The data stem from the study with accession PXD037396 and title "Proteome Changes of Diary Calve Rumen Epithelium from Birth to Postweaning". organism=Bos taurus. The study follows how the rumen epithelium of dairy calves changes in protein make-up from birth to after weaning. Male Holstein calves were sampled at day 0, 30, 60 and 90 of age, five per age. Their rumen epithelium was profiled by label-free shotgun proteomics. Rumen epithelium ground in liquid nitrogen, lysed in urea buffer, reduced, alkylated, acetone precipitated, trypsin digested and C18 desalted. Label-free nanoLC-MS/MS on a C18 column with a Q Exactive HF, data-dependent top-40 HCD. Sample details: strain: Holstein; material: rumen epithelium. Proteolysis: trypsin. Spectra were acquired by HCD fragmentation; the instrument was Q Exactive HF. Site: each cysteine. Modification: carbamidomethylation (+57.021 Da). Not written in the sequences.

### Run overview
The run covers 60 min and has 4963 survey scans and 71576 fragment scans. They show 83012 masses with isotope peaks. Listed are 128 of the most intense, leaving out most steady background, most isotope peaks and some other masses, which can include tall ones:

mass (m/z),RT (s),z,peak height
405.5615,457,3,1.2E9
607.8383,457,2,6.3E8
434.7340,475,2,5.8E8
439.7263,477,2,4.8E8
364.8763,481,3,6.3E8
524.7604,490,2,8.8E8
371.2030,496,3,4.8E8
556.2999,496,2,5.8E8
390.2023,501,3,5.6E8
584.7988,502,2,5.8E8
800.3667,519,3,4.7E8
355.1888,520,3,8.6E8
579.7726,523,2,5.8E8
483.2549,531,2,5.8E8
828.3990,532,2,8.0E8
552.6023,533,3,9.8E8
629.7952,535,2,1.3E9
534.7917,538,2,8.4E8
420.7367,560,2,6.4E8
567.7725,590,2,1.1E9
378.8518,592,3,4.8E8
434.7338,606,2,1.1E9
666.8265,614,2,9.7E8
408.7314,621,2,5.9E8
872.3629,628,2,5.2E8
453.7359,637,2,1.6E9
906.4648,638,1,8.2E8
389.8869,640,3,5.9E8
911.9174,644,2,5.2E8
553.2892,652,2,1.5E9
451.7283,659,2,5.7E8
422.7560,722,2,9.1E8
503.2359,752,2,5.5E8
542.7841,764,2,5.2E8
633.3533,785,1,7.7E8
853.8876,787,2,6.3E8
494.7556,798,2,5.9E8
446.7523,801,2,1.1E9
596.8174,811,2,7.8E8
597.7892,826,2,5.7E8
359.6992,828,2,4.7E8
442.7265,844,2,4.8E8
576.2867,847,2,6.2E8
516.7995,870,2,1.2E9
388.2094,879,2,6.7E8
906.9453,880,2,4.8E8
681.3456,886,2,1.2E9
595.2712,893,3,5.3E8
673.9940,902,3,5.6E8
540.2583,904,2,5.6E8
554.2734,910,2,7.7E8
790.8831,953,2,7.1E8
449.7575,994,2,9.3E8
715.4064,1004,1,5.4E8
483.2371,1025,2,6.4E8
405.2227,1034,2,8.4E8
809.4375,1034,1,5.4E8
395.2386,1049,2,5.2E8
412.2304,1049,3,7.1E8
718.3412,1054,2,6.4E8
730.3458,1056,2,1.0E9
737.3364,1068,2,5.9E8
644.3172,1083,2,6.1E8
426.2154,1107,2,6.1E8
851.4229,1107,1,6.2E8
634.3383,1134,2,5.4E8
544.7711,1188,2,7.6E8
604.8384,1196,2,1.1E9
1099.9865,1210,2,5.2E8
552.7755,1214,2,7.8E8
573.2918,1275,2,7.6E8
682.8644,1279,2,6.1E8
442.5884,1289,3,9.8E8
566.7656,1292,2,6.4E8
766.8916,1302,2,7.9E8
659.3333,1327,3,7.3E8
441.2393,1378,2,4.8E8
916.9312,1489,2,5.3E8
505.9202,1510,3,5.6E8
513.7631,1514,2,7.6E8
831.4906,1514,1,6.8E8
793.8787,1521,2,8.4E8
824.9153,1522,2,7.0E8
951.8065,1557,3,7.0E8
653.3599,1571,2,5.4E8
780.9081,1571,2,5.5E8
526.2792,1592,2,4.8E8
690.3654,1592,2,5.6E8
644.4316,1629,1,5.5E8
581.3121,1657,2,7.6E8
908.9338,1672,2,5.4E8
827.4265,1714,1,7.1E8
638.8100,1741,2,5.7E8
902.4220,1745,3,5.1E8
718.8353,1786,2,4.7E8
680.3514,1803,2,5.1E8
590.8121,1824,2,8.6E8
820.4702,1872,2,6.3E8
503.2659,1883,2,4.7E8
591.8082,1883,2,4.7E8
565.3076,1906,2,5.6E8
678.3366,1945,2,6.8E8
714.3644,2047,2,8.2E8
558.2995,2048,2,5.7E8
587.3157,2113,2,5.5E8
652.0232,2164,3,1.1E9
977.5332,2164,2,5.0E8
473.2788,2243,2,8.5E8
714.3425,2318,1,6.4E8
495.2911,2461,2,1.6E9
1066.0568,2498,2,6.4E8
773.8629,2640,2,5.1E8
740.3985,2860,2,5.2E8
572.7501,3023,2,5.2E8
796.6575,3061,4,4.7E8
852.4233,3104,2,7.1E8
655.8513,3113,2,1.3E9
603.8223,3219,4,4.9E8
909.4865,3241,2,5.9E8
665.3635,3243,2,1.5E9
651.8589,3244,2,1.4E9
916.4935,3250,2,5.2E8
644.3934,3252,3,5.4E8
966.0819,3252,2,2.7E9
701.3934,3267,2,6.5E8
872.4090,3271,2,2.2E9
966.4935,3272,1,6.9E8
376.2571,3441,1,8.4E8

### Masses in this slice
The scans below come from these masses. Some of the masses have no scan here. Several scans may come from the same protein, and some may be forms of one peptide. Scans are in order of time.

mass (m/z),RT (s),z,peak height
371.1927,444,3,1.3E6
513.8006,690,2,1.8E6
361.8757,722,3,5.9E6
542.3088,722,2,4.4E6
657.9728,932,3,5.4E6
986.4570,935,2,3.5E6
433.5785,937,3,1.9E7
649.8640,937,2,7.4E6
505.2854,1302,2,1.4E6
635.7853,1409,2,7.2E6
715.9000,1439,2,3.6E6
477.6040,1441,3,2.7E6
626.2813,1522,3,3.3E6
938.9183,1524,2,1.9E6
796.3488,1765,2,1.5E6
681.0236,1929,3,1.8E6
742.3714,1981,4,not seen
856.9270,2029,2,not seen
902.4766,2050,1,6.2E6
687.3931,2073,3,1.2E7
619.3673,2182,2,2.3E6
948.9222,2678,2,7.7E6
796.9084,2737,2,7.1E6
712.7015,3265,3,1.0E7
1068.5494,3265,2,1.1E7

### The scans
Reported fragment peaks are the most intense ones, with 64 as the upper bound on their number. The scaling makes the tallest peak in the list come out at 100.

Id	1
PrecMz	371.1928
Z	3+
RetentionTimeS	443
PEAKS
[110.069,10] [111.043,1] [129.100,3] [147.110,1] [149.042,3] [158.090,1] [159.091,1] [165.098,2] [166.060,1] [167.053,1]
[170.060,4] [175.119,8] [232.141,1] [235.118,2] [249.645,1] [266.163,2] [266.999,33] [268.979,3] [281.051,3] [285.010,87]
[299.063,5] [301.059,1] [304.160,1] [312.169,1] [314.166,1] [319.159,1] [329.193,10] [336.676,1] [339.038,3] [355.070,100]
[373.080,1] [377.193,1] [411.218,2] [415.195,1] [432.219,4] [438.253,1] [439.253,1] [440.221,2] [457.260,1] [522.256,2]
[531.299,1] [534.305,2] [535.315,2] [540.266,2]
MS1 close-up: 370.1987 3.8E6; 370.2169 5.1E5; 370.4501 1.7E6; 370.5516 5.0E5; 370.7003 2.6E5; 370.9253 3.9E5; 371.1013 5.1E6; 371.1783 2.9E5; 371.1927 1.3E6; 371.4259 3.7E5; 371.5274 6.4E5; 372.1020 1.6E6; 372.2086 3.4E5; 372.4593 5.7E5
Matched peaks:
m/z 175.119: y1
m/z 232.141: y2
m/z 329.193: y3
m/z 165.098: y3++
m/z 457.260: y4
m/z 266.163: b2
m/z 158.090: y1-NH3
m/z 312.169: y3-NH3
m/z 440.221: y4-NH3
m/z 415.195: y7-NH3++
m/z 411.218: b3-H2O
m/z 319.159: b5-H2O++
m/z 110.069: imm. H
Best candidate: HKYPEQPGR (prob. 90%)
Source protein: Retinoic acid receptor RXR (RXRA, A0AAA9T9C1)

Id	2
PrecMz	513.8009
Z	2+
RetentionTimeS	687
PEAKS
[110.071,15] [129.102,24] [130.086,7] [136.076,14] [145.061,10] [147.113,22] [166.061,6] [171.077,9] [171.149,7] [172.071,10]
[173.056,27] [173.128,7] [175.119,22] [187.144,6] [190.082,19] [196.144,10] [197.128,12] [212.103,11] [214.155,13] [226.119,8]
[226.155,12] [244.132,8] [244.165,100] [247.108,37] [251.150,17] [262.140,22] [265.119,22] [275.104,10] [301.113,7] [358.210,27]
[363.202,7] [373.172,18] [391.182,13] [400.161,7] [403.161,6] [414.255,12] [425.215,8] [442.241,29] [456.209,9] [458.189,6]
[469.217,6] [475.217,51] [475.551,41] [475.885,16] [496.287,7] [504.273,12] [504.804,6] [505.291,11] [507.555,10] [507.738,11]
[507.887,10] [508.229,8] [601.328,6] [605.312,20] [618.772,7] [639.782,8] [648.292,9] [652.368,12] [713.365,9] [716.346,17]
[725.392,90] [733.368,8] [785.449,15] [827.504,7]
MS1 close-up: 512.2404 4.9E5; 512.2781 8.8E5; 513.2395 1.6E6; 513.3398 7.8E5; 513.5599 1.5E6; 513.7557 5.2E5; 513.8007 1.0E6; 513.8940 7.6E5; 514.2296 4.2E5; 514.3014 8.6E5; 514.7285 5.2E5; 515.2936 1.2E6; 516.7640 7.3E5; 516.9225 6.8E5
Matched peaks:
m/z 147.113: y1
m/z 358.210: y3
m/z 601.328: y5
m/z 785.449: y7
m/z 129.102: y1-H2O
m/z 130.086: y1-NH3
m/z 244.132: y2-NH3
m/z 456.209: y4-NH3
m/z 652.368: b6-NH3
m/z 214.155: a2
m/z 504.804: prec-H2O++
m/z 505.291: prec-NH3++
Best candidate: QLALKDPNK (prob. 85%)
Source protein: Serpin A3-4 (SERPINA3-4, A2I7N0) (or a close relative)

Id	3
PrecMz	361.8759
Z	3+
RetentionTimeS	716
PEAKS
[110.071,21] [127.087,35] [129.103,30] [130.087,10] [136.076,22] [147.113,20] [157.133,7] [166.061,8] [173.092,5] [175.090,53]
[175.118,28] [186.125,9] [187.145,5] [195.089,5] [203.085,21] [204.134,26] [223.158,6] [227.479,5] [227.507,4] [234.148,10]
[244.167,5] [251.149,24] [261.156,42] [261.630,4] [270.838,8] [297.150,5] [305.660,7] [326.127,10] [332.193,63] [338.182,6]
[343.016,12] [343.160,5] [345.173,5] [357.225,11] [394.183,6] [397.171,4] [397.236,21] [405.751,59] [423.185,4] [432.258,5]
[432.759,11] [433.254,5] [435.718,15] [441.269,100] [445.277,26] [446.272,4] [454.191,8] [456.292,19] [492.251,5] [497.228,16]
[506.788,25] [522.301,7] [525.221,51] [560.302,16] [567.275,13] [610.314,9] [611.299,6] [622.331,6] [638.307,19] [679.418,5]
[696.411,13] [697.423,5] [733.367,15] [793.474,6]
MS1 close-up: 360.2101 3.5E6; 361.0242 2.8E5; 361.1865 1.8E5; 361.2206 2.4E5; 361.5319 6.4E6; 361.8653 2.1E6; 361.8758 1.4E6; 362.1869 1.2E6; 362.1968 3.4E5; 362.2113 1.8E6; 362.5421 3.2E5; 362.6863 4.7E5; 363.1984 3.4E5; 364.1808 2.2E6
Matched peaks:
m/z 175.118: y1
m/z 456.292: y4
m/z 357.225: y6++
m/z 405.751: y7++
m/z 270.838: y7+++
m/z 441.269: y8++
m/z 506.788: y9++
m/z 203.085: b2
m/z 696.411: y6-NH3
m/z 793.474: y7-NH3
m/z 397.236: y7-NH3++
m/z 432.258: y8-H2O++
m/z 432.759: y8-NH3++
m/z 610.314: b6-H2O
m/z 611.299: b6-NH3
m/z 305.660: b6-H2O++
m/z 175.090: a2
Best candidate: AMAPTRPLAR (prob. 99%)
Source protein: Ladinin 1 (LAD1, A0A3S5ZP82)

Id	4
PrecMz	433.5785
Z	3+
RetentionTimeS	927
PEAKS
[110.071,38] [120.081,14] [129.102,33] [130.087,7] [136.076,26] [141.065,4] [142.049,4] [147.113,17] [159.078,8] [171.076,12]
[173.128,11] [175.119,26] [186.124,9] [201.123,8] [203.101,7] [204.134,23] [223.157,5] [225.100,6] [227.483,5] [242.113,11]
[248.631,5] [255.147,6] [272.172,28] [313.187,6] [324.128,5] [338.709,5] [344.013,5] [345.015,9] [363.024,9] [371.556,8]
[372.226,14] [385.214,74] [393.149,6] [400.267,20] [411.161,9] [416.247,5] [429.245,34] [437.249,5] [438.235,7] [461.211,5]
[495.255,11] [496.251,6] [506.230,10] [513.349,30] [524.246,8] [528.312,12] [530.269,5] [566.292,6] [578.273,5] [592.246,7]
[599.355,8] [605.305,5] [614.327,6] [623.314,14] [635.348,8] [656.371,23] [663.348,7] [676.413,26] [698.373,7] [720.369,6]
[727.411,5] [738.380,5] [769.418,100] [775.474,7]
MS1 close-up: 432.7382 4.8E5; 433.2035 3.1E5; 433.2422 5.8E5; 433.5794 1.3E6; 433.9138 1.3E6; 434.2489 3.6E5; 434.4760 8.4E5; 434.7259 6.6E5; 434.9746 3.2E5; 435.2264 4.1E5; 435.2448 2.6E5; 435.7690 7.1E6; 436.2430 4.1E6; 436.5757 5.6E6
Matched peaks:
m/z 175.119: y1
m/z 272.172: y2
m/z 400.267: y3
m/z 513.349: y4
m/z 676.413: y5
m/z 338.709: y5++
m/z 775.474: y6
m/z 371.556: y9+++
m/z 324.128: b3
m/z 411.161: b4
m/z 524.246: b5
m/z 623.314: b6
m/z 255.147: y2-NH3
m/z 393.149: b4-H2O
m/z 506.230: b5-H2O
m/z 605.305: b6-H2O
m/z 159.078: a2
m/z 496.251: a5
m/z 437.249: internal-HSIV
m/z 110.071: imm. H
m/z 136.076: imm. Y
Best candidate: GEHSIVYLKPR (prob. 99%)
Source protein: Peptidyl-prolyl cis-trans isomerase FKBP4 (FKBP4, Q9TRY0)

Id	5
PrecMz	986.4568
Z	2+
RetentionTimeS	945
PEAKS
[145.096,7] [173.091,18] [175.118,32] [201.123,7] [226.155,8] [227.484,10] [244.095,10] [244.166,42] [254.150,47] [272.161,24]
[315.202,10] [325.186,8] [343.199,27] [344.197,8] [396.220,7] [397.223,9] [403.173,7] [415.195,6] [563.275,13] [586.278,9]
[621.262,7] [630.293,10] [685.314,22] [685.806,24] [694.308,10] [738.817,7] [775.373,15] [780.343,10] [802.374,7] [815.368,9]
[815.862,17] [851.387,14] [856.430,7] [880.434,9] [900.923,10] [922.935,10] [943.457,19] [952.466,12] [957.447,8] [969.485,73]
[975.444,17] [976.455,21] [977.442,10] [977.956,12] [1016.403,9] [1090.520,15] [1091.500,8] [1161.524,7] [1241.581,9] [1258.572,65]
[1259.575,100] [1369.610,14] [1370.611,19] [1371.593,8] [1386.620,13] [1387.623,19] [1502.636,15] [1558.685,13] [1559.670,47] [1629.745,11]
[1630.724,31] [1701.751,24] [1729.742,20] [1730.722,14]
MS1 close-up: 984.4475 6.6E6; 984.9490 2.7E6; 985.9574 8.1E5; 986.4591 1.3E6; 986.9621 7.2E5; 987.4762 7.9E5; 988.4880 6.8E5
Matched peaks:
m/z 244.166: y2
m/z 775.373: y6
m/z 975.444: y8
m/z 1161.524: y10
m/z 1258.572: y11
m/z 1386.620: y12
m/z 1558.685: y14
m/z 1629.745: y15
m/z 815.368: y15++
m/z 173.091: b2
m/z 272.161: b3
m/z 343.199: b4
m/z 586.278: b7
m/z 226.155: y2-H2O
m/z 957.447: y8-H2O
m/z 1369.610: y12-NH3
m/z 685.314: y12-NH3++
m/z 254.150: b3-H2O
m/z 325.186: b4-H2O
m/z 396.220: b5-H2O
m/z 145.096: a2
m/z 315.202: a4
m/z 977.442: prec-H2O++
m/z 977.956: prec-NH3++
m/z 815.862: y15++ 13C
m/z 976.455: y8 13C
m/z 1259.575: y11 13C
m/z 1370.611: y12-NH3 13C
m/z 1387.623: y12 13C
Best candidate: ATVAAGDQPADAEMRDEPK (prob. 99%)
Source protein: Peptidyl-prolyl cis-trans isomerase FKBP4 (FKBP4, Q9TRY0)

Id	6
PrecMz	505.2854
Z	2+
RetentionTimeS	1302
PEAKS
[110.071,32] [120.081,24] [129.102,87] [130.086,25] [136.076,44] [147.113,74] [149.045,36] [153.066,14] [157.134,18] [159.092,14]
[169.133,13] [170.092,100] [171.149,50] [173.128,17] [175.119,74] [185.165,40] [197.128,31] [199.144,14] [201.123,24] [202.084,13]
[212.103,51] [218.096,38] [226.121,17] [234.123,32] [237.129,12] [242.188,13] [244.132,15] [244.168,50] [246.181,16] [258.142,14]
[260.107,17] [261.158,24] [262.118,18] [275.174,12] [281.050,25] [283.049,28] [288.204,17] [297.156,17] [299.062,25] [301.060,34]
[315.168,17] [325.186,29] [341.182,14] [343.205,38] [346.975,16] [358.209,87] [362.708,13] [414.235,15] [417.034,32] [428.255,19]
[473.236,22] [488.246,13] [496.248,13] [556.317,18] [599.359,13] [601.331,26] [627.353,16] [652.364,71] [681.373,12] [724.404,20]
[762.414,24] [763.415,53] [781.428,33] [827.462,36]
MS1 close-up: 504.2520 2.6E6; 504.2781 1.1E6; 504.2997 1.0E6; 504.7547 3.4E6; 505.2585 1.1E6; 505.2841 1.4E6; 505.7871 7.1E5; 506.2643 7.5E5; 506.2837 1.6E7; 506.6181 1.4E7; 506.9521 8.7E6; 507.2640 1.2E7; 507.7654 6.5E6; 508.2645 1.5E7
Compared with scan 2, this peptide measures about 17.03 Da lighter. Shared peaks include that scan's y1, y3 and y5.
Matched peaks:
m/z 147.113: y1
m/z 261.158: y2
m/z 358.209: y3
m/z 473.236: y4
m/z 601.331: y5
m/z 652.364: b6
m/z 129.102: y1-H2O
m/z 130.086: y1-NH3
m/z 244.132: y2-NH3
m/z 341.182: y3-NH3
m/z 197.128: a2
Best candidate: (-17.03)-QLALKDPNK (prob. 99%)
Source protein: Serpin A3-4 (SERPINA3-4, A2I7N0) (or a close relative)

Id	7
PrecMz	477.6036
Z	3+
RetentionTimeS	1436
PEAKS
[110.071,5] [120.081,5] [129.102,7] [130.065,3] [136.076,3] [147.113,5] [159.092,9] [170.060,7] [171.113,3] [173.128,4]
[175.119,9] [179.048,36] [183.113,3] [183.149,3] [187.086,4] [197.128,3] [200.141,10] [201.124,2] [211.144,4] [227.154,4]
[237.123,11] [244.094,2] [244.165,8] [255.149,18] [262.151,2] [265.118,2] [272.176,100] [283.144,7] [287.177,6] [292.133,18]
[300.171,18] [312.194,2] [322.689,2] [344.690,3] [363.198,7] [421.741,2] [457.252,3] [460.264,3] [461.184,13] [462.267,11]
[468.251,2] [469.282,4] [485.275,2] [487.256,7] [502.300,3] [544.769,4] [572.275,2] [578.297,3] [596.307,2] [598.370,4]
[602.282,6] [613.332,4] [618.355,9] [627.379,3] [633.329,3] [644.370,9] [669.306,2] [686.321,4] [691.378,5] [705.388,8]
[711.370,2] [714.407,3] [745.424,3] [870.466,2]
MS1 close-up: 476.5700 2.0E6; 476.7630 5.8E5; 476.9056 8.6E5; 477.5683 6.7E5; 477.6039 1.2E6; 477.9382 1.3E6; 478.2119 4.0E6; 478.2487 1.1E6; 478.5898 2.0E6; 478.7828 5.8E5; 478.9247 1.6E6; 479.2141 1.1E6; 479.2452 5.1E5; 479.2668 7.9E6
Matched peaks:
m/z 175.119: y1
m/z 262.151: y2
m/z 363.198: y3
m/z 462.267: y4
m/z 618.355: y6
m/z 705.388: y7
m/z 485.275: b4
m/z 613.332: b5
m/z 870.466: b8
m/z 344.690: y7-NH3++
m/z 468.251: b4-NH3
m/z 596.307: b5-NH3
Best candidate: KENLQLSGVVTSR (prob. 90%)
Source protein: Ladinin 1 (LAD1, A0A3S5ZP82)

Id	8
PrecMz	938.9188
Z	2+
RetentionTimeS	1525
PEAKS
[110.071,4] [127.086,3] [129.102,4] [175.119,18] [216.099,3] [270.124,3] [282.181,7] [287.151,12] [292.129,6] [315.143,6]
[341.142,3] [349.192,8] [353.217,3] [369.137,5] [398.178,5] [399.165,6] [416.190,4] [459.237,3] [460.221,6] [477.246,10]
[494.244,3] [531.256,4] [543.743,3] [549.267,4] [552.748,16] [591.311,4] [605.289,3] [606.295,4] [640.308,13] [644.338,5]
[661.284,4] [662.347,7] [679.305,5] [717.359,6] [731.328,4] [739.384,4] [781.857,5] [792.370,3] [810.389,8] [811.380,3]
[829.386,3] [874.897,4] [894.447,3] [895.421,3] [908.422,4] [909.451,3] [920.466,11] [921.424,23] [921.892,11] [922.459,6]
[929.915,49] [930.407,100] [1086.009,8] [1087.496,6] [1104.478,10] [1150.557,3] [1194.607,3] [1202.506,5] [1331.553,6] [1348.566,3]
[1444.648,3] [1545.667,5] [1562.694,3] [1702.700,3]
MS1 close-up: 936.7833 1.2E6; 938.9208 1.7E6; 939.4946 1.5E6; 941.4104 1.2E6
Matched peaks:
m/z 175.119: y1
m/z 717.359: y5
m/z 1104.478: y8
m/z 552.748: y8++
m/z 1348.566: y10
m/z 731.328: y11++
m/z 1562.694: y12
m/z 781.857: y12++
m/z 874.897: y13++
m/z 315.143: b2
m/z 416.190: b3
m/z 1702.700: b13
m/z 829.386: y6-NH3
m/z 543.743: y8-H2O++
m/z 1202.506: y9-NH3
m/z 1331.553: y10-NH3
m/z 1545.667: y12-NH3
m/z 398.178: b3-H2O
m/z 399.165: b3-NH3
m/z 640.308: b5-H2O
m/z 287.151: a2
m/z 929.915: prec-H2O++
m/z 930.407: prec-NH3++
Best candidate: QWTLEDEEEQERER (prob. 99%)
Source protein: Ladinin 1 (LAD1, A0A3S5ZP82)

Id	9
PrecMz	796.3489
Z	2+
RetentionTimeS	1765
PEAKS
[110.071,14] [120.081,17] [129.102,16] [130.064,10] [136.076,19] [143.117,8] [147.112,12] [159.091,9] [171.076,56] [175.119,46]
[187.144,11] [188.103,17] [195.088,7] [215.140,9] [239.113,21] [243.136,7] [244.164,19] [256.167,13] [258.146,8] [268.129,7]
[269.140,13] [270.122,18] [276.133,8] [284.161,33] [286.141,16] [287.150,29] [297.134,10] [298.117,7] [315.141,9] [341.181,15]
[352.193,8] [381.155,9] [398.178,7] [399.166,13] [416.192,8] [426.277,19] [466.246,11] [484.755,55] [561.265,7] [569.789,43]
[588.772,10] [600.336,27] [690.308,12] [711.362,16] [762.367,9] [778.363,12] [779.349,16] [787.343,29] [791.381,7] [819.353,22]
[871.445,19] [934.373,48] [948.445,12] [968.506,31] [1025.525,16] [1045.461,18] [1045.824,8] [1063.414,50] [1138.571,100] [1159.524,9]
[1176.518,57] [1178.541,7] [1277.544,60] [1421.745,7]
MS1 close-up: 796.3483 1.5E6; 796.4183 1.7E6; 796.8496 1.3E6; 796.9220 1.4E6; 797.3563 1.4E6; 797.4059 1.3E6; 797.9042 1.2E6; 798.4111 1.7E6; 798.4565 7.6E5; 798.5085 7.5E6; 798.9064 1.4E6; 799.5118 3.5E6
Relative to scan 8, the neutral mass is about 285.14 Da lighter. Recurring here: scan 8's b2, b3 and y1. Shifted by that mass: scan 8's y8 to 819.353 (y6 here), y10 to 1063.414 (y8 here), y12 to 1277.544 (y10 here).
Matched peaks:
m/z 175.119: y1
m/z 561.265: y4
m/z 690.308: y5
m/z 819.353: y6
m/z 934.373: y7
m/z 1063.414: y8
m/z 1176.518: y9
m/z 1277.544: y10
m/z 315.141: b2
m/z 416.192: b3
m/z 297.134: b2-H2O
m/z 298.117: b2-NH3
m/z 398.178: b3-H2O
m/z 399.166: b3-NH3
m/z 287.150: a2
m/z 787.343: prec-H2O++
m/z 159.091: imm. W
Best candidate: QWTLEDEEEQER (prob. 99%)
Source protein: Ladinin 1 (LAD1, A0A3S5ZP82)

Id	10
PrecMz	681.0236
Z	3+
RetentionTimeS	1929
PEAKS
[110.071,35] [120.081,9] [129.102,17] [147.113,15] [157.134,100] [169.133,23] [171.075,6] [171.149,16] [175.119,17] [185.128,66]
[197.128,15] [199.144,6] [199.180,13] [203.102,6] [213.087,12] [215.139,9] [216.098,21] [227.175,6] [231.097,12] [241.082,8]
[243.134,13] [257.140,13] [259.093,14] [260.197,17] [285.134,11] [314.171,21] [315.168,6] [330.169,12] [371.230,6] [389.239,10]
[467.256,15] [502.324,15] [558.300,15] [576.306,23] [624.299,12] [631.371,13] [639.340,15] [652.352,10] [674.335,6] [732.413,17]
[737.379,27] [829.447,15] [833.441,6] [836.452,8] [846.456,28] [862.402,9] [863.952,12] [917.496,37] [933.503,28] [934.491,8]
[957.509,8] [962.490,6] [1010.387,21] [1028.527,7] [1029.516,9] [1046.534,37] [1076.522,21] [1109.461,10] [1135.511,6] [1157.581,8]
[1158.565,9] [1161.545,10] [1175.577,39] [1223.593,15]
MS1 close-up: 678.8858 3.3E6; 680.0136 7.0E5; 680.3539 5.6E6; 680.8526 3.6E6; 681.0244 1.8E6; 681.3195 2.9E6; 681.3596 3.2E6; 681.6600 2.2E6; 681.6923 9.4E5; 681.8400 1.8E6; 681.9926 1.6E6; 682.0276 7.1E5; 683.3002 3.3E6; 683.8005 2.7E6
Matched peaks:
m/z 175.119: y1
m/z 558.300: y5
m/z 639.340: y11++
m/z 863.952: y16++
m/z 576.306: y16+++
m/z 216.098: b2
m/z 315.168: b3
m/z 110.071: imm. H
m/z 120.081: imm. F
Best candidate: SQVPPGPTPPLQFHPQGTR (prob. 45%)
Source protein: Amine oxidase [copper-containing] 3 (AOC3, Q9TTK6) (or a close relative), if the peptide is right

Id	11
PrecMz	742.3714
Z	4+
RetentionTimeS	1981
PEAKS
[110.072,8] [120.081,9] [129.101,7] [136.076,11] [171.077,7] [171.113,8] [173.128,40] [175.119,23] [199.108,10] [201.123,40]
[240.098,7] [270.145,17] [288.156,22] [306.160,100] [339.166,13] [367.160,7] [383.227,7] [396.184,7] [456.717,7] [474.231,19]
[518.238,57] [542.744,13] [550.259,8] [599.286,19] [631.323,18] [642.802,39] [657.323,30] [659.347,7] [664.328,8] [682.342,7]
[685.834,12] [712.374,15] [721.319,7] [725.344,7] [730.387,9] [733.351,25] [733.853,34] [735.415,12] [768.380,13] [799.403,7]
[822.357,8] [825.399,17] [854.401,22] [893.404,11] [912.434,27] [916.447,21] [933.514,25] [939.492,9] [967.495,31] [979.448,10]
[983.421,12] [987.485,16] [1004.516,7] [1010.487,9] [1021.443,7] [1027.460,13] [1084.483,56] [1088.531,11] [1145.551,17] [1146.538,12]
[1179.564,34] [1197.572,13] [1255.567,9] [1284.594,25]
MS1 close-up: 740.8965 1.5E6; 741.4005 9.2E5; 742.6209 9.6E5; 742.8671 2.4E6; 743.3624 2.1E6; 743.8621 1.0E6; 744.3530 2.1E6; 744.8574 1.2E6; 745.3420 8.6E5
Matched peaks:
m/z 175.119: y1
m/z 735.415: y7
m/z 933.514: y9
m/z 712.374: y15++
m/z 799.403: y17++
m/z 682.342: b7
m/z 367.160: b4-H2O
m/z 664.328: b7-H2O
m/z 199.108: a2
m/z 110.072: imm. H
m/z 136.076: imm. Y
Best candidate: EPSAPSIPTPTYQSSPAGGHAPTPPTPAPR (prob. 60%)
Source protein: Programmed cell death 6-interacting protein (PDCD6IP, E1BKM4), if the peptide is right

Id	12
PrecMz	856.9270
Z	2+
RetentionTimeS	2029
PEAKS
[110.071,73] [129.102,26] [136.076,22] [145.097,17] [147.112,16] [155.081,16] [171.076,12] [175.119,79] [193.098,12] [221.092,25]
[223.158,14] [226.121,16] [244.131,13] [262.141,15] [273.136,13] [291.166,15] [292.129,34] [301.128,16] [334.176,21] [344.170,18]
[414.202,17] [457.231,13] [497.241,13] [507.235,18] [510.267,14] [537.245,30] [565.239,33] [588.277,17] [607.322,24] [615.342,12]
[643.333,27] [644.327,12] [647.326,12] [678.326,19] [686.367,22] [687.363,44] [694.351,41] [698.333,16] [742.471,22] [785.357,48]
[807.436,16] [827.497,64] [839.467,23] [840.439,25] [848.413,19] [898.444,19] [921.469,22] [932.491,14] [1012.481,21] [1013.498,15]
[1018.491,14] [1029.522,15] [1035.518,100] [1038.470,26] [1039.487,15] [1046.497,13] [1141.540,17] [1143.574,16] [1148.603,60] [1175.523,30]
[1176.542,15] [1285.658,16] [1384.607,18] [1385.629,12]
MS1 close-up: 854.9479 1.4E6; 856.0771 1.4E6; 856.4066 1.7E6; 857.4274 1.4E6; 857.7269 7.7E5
Matched peaks:
m/z 175.119: y1
m/z 510.267: y4
m/z 607.322: y5
m/z 694.351: y6
m/z 807.436: y7
m/z 921.469: y8
m/z 1035.518: y9
m/z 1148.603: y10
m/z 1285.658: y11
m/z 643.333: y11++
m/z 565.239: b4
m/z 678.326: b5
m/z 1018.491: y9-NH3
m/z 537.245: a4
m/z 848.413: prec-NH3++
m/z 110.071: imm. H
m/z 136.076: imm. Y
Best candidate: YTYHINNISPSFTR (prob. 99%)
Source protein: NADH-ubiquinone oxidoreductase chain 4 (MT-ND4, P03910)

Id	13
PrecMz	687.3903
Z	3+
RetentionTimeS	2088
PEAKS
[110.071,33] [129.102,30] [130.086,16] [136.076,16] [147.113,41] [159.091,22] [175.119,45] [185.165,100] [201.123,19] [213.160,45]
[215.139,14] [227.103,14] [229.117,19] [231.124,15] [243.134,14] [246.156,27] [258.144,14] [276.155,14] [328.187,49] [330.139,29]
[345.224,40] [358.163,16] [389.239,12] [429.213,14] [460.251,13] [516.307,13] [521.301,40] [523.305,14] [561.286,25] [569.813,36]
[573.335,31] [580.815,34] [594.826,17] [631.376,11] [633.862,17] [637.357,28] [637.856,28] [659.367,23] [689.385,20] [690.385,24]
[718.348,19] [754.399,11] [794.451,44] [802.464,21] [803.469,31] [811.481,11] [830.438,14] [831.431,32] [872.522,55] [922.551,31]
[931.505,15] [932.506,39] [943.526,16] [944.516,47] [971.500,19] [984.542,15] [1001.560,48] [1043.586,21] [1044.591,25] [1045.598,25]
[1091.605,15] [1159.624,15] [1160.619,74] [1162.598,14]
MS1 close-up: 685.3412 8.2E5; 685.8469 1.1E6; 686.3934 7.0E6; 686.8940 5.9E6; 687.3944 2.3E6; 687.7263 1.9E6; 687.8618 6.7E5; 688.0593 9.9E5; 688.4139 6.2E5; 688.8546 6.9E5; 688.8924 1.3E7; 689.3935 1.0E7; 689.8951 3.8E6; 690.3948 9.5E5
Matched peaks:
m/z 175.119: y1
m/z 631.376: y5
m/z 872.522: y8
m/z 1001.560: y9
m/z 569.813: y10++
m/z 633.862: y11++
m/z 794.451: b8
m/z 922.551: b9
m/z 594.826: b11++
m/z 830.438: b16++
m/z 943.526: b18++
m/z 984.542: y9-NH3
m/z 521.301: b10-H2O++
m/z 110.071: imm. H
Best candidate: AALGRPLDKHEGALETLLR (prob. 90%)
Source protein: Programmed cell death 6-interacting protein (PDCD6IP, E1BKM4)

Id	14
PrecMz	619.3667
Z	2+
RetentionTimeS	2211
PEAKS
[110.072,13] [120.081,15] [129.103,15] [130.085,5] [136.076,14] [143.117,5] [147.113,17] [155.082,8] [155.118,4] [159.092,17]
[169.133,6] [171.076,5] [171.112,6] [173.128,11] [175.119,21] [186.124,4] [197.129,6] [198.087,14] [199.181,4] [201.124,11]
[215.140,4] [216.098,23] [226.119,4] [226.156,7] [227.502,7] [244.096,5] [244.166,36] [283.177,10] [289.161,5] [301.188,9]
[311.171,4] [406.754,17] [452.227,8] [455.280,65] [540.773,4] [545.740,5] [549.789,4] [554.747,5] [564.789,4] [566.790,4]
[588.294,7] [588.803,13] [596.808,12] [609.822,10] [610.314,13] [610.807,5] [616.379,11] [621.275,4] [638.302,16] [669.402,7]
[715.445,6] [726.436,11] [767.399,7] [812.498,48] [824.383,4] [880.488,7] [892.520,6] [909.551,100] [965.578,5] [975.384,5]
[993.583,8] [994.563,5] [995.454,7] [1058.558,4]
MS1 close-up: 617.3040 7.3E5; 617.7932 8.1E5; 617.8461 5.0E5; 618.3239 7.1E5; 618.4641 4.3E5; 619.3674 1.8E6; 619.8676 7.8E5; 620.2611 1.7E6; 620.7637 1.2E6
Matched peaks:
m/z 175.119: y1
m/z 616.379: y5
m/z 715.445: y6
m/z 812.498: y7
m/z 406.754: y7++
m/z 909.551: y8
m/z 455.280: y8++
m/z 216.098: b3
m/z 892.520: y8-NH3
m/z 198.087: b3-H2O
m/z 311.171: b4-H2O
m/z 169.133: internal-PV-CO
m/z 173.128: internal-SL-CO
m/z 197.129: internal-PV
m/z 201.124: internal-SL
m/z 215.140: internal-TL
Best candidate: AGSLPPVTLQVR (prob. 99%)
Source protein: Ladinin 1 (LAD1, A0A3S5ZP82)

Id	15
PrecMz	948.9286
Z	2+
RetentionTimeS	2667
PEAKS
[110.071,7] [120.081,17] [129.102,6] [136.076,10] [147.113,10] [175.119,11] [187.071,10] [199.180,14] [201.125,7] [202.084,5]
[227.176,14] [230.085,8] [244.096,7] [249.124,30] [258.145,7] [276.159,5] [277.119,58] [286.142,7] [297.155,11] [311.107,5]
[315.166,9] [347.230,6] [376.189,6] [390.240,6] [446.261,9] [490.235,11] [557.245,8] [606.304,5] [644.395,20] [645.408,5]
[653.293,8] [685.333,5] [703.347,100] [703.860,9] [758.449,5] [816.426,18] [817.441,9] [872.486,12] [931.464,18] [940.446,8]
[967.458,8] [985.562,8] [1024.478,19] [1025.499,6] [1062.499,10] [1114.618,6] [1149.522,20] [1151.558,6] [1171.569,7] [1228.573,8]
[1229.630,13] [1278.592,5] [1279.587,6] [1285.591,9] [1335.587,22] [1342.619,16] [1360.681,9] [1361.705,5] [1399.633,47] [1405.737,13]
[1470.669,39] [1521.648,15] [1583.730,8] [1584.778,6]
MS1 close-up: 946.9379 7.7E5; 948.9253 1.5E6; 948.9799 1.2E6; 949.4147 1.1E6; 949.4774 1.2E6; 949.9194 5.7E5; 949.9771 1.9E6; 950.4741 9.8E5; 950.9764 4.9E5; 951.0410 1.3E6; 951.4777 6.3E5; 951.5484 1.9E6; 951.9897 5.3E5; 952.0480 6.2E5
Matched peaks:
m/z 147.113: y1
m/z 276.159: y2
m/z 446.261: y4
m/z 703.347: y6
m/z 816.426: y7
m/z 931.464: y8
m/z 1062.499: y9
m/z 1149.522: y10
m/z 1278.592: y11
m/z 1335.587: y12
m/z 1521.648: y14
m/z 277.119: b2
m/z 376.189: b3
m/z 129.102: y1-H2O
m/z 258.145: y2-H2O
m/z 685.333: y6-H2O
m/z 249.124: a2
m/z 187.071: internal-GE
m/z 286.142: internal-EVG
m/z 120.081: imm. F
m/z 1279.587: y11 13C
Best candidate: FEVGEGESMDLPCGLEK (prob. 90%)
Source protein: Peptidyl-prolyl cis-trans isomerase FKBP4 (FKBP4, Q9TRY0)
Apparently also in the isolation window: GGSLLAGGGGFGGGSLYGGGGSR (2+, m/z 949.46): y1 175.119, b3 202.084, b4 315.166, y6 490.235, y11 967.458, y12 1024.478, y14 1228.573, y15 1285.591, y16 1342.619, y17 1399.633, y18 1470.669

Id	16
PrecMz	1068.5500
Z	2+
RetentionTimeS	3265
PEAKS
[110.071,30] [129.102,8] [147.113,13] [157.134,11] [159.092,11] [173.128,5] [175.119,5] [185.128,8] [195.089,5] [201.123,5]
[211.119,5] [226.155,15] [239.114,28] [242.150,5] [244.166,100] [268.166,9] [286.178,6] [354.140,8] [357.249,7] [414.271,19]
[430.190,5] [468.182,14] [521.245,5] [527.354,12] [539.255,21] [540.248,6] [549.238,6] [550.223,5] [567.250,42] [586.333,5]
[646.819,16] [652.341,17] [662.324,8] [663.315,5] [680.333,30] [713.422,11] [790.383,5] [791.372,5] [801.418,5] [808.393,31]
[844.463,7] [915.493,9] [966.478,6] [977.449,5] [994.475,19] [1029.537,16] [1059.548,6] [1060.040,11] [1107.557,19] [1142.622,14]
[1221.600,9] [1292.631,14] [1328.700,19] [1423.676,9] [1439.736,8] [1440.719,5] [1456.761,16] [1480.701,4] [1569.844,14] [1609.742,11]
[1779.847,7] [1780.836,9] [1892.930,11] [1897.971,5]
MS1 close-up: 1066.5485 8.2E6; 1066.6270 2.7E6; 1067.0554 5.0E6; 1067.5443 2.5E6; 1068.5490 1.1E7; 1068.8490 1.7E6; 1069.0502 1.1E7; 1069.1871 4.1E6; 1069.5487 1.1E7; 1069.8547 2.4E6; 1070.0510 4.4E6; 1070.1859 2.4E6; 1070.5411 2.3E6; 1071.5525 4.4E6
Matched peaks:
m/z 147.113: y1
m/z 244.166: y2
m/z 357.249: y3
m/z 414.271: y4
m/z 527.354: y5
m/z 713.422: y7
m/z 844.463: y8
m/z 915.493: y9
m/z 1029.537: y10
m/z 1142.622: y11
m/z 1328.700: y12
m/z 1456.761: y13
m/z 1569.844: y14
m/z 1897.971: y17
m/z 239.114: b2
m/z 354.140: b3
m/z 468.182: b4
m/z 567.250: b5
m/z 680.333: b6
m/z 808.393: b7
m/z 994.475: b8
m/z 1107.557: b9
m/z 1221.600: b10
m/z 1292.631: b11
m/z 646.819: b11++
m/z 1423.676: b12
m/z 1480.701: b13
m/z 1609.742: b14
m/z 1779.847: b16
m/z 1892.930: b17
m/z 129.102: y1-H2O
m/z 226.155: y2-H2O
m/z 1439.736: y13-NH3
m/z 549.238: b5-H2O
m/z 550.223: b5-NH3
m/z 662.324: b6-H2O
m/z 663.315: b6-NH3
m/z 790.383: b7-H2O
m/z 791.372: b7-NH3
m/z 977.449: b8-NH3
m/z 211.119: a2
m/z 539.255: a5
m/z 652.341: a6
m/z 966.478: a8
m/z 1059.548: prec-H2O++
m/z 1060.040: prec-NH3++
m/z 242.150: internal-IQ
m/z 268.166: internal-GLP
m/z 430.190: internal-TDNV
m/z 110.071: imm. H
m/z 159.092: imm. W
m/z 1780.836: b16 13C
Best candidate: HTDNVIQWLNAMGEIGLPK (prob. 99%)
Source protein: Ras GTPase-activating-like protein IQGAP1 (IQGAP1, A0A3Q1MIB0)

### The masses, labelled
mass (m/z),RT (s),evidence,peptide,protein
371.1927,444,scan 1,HKYPEQPGR,RXRA
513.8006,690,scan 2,QLALKDPNK,SERPINA3-4 (or a close relative)
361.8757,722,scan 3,AMAPTRPLAR,LAD1
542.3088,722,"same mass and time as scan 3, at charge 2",AMAPTRPLAR,LAD1
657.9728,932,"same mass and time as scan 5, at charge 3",ATVAAGDQPADAEMRDEPK,FKBP4
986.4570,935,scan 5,ATVAAGDQPADAEMRDEPK,FKBP4
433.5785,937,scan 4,GEHSIVYLKPR,FKBP4
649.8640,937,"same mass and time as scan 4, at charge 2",GEHSIVYLKPR,FKBP4
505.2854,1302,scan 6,(-17.03)-QLALKDPNK,SERPINA3-4 (or a close relative)
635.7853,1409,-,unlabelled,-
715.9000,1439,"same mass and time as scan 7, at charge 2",KENLQLSGVVTSR,LAD1
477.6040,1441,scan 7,KENLQLSGVVTSR,LAD1
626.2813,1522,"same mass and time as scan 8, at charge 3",QWTLEDEEEQERER,LAD1
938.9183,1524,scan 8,QWTLEDEEEQERER,LAD1
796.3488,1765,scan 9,QWTLEDEEEQER,LAD1
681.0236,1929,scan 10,SQVPPGPTPPLQFHPQGTR (only a guess),"AOC3 (or a close relative), if the peptide is right"
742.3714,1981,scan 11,EPSAPSIPTPTYQSSPAGGHAPTPPTPAPR (uncertain),"PDCD6IP, if the peptide is right"
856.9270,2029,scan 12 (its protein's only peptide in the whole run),YTYHINNISPSFTR,MT-ND4 (rests on one peptide)
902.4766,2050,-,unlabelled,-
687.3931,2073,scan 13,AALGRPLDKHEGALETLLR,PDCD6IP
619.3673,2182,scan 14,AGSLPPVTLQVR,LAD1
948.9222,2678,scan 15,FEVGEGESMDLPCGLEK,FKBP4
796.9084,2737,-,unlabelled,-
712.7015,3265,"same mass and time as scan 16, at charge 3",HTDNVIQWLNAMGEIGLPK,IQGAP1
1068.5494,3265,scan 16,HTDNVIQWLNAMGEIGLPK,IQGAP1

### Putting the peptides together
- Scans 3, 7, 8, 9 and 14: 5 peptides of Ladinin 1 (LAD1, A0A3S5ZP82). These scans cover residues 17-30, 225-234, 271-282 and 402-414 of its 668 residues.
- Scans 4, 5 and 15: 3 peptides of Peptidyl-prolyl cis-trans isomerase FKBP4 (FKBP4, Q9TRY0). These scans cover residues 190-206, 214-224 and 427-445 of its 459 residues.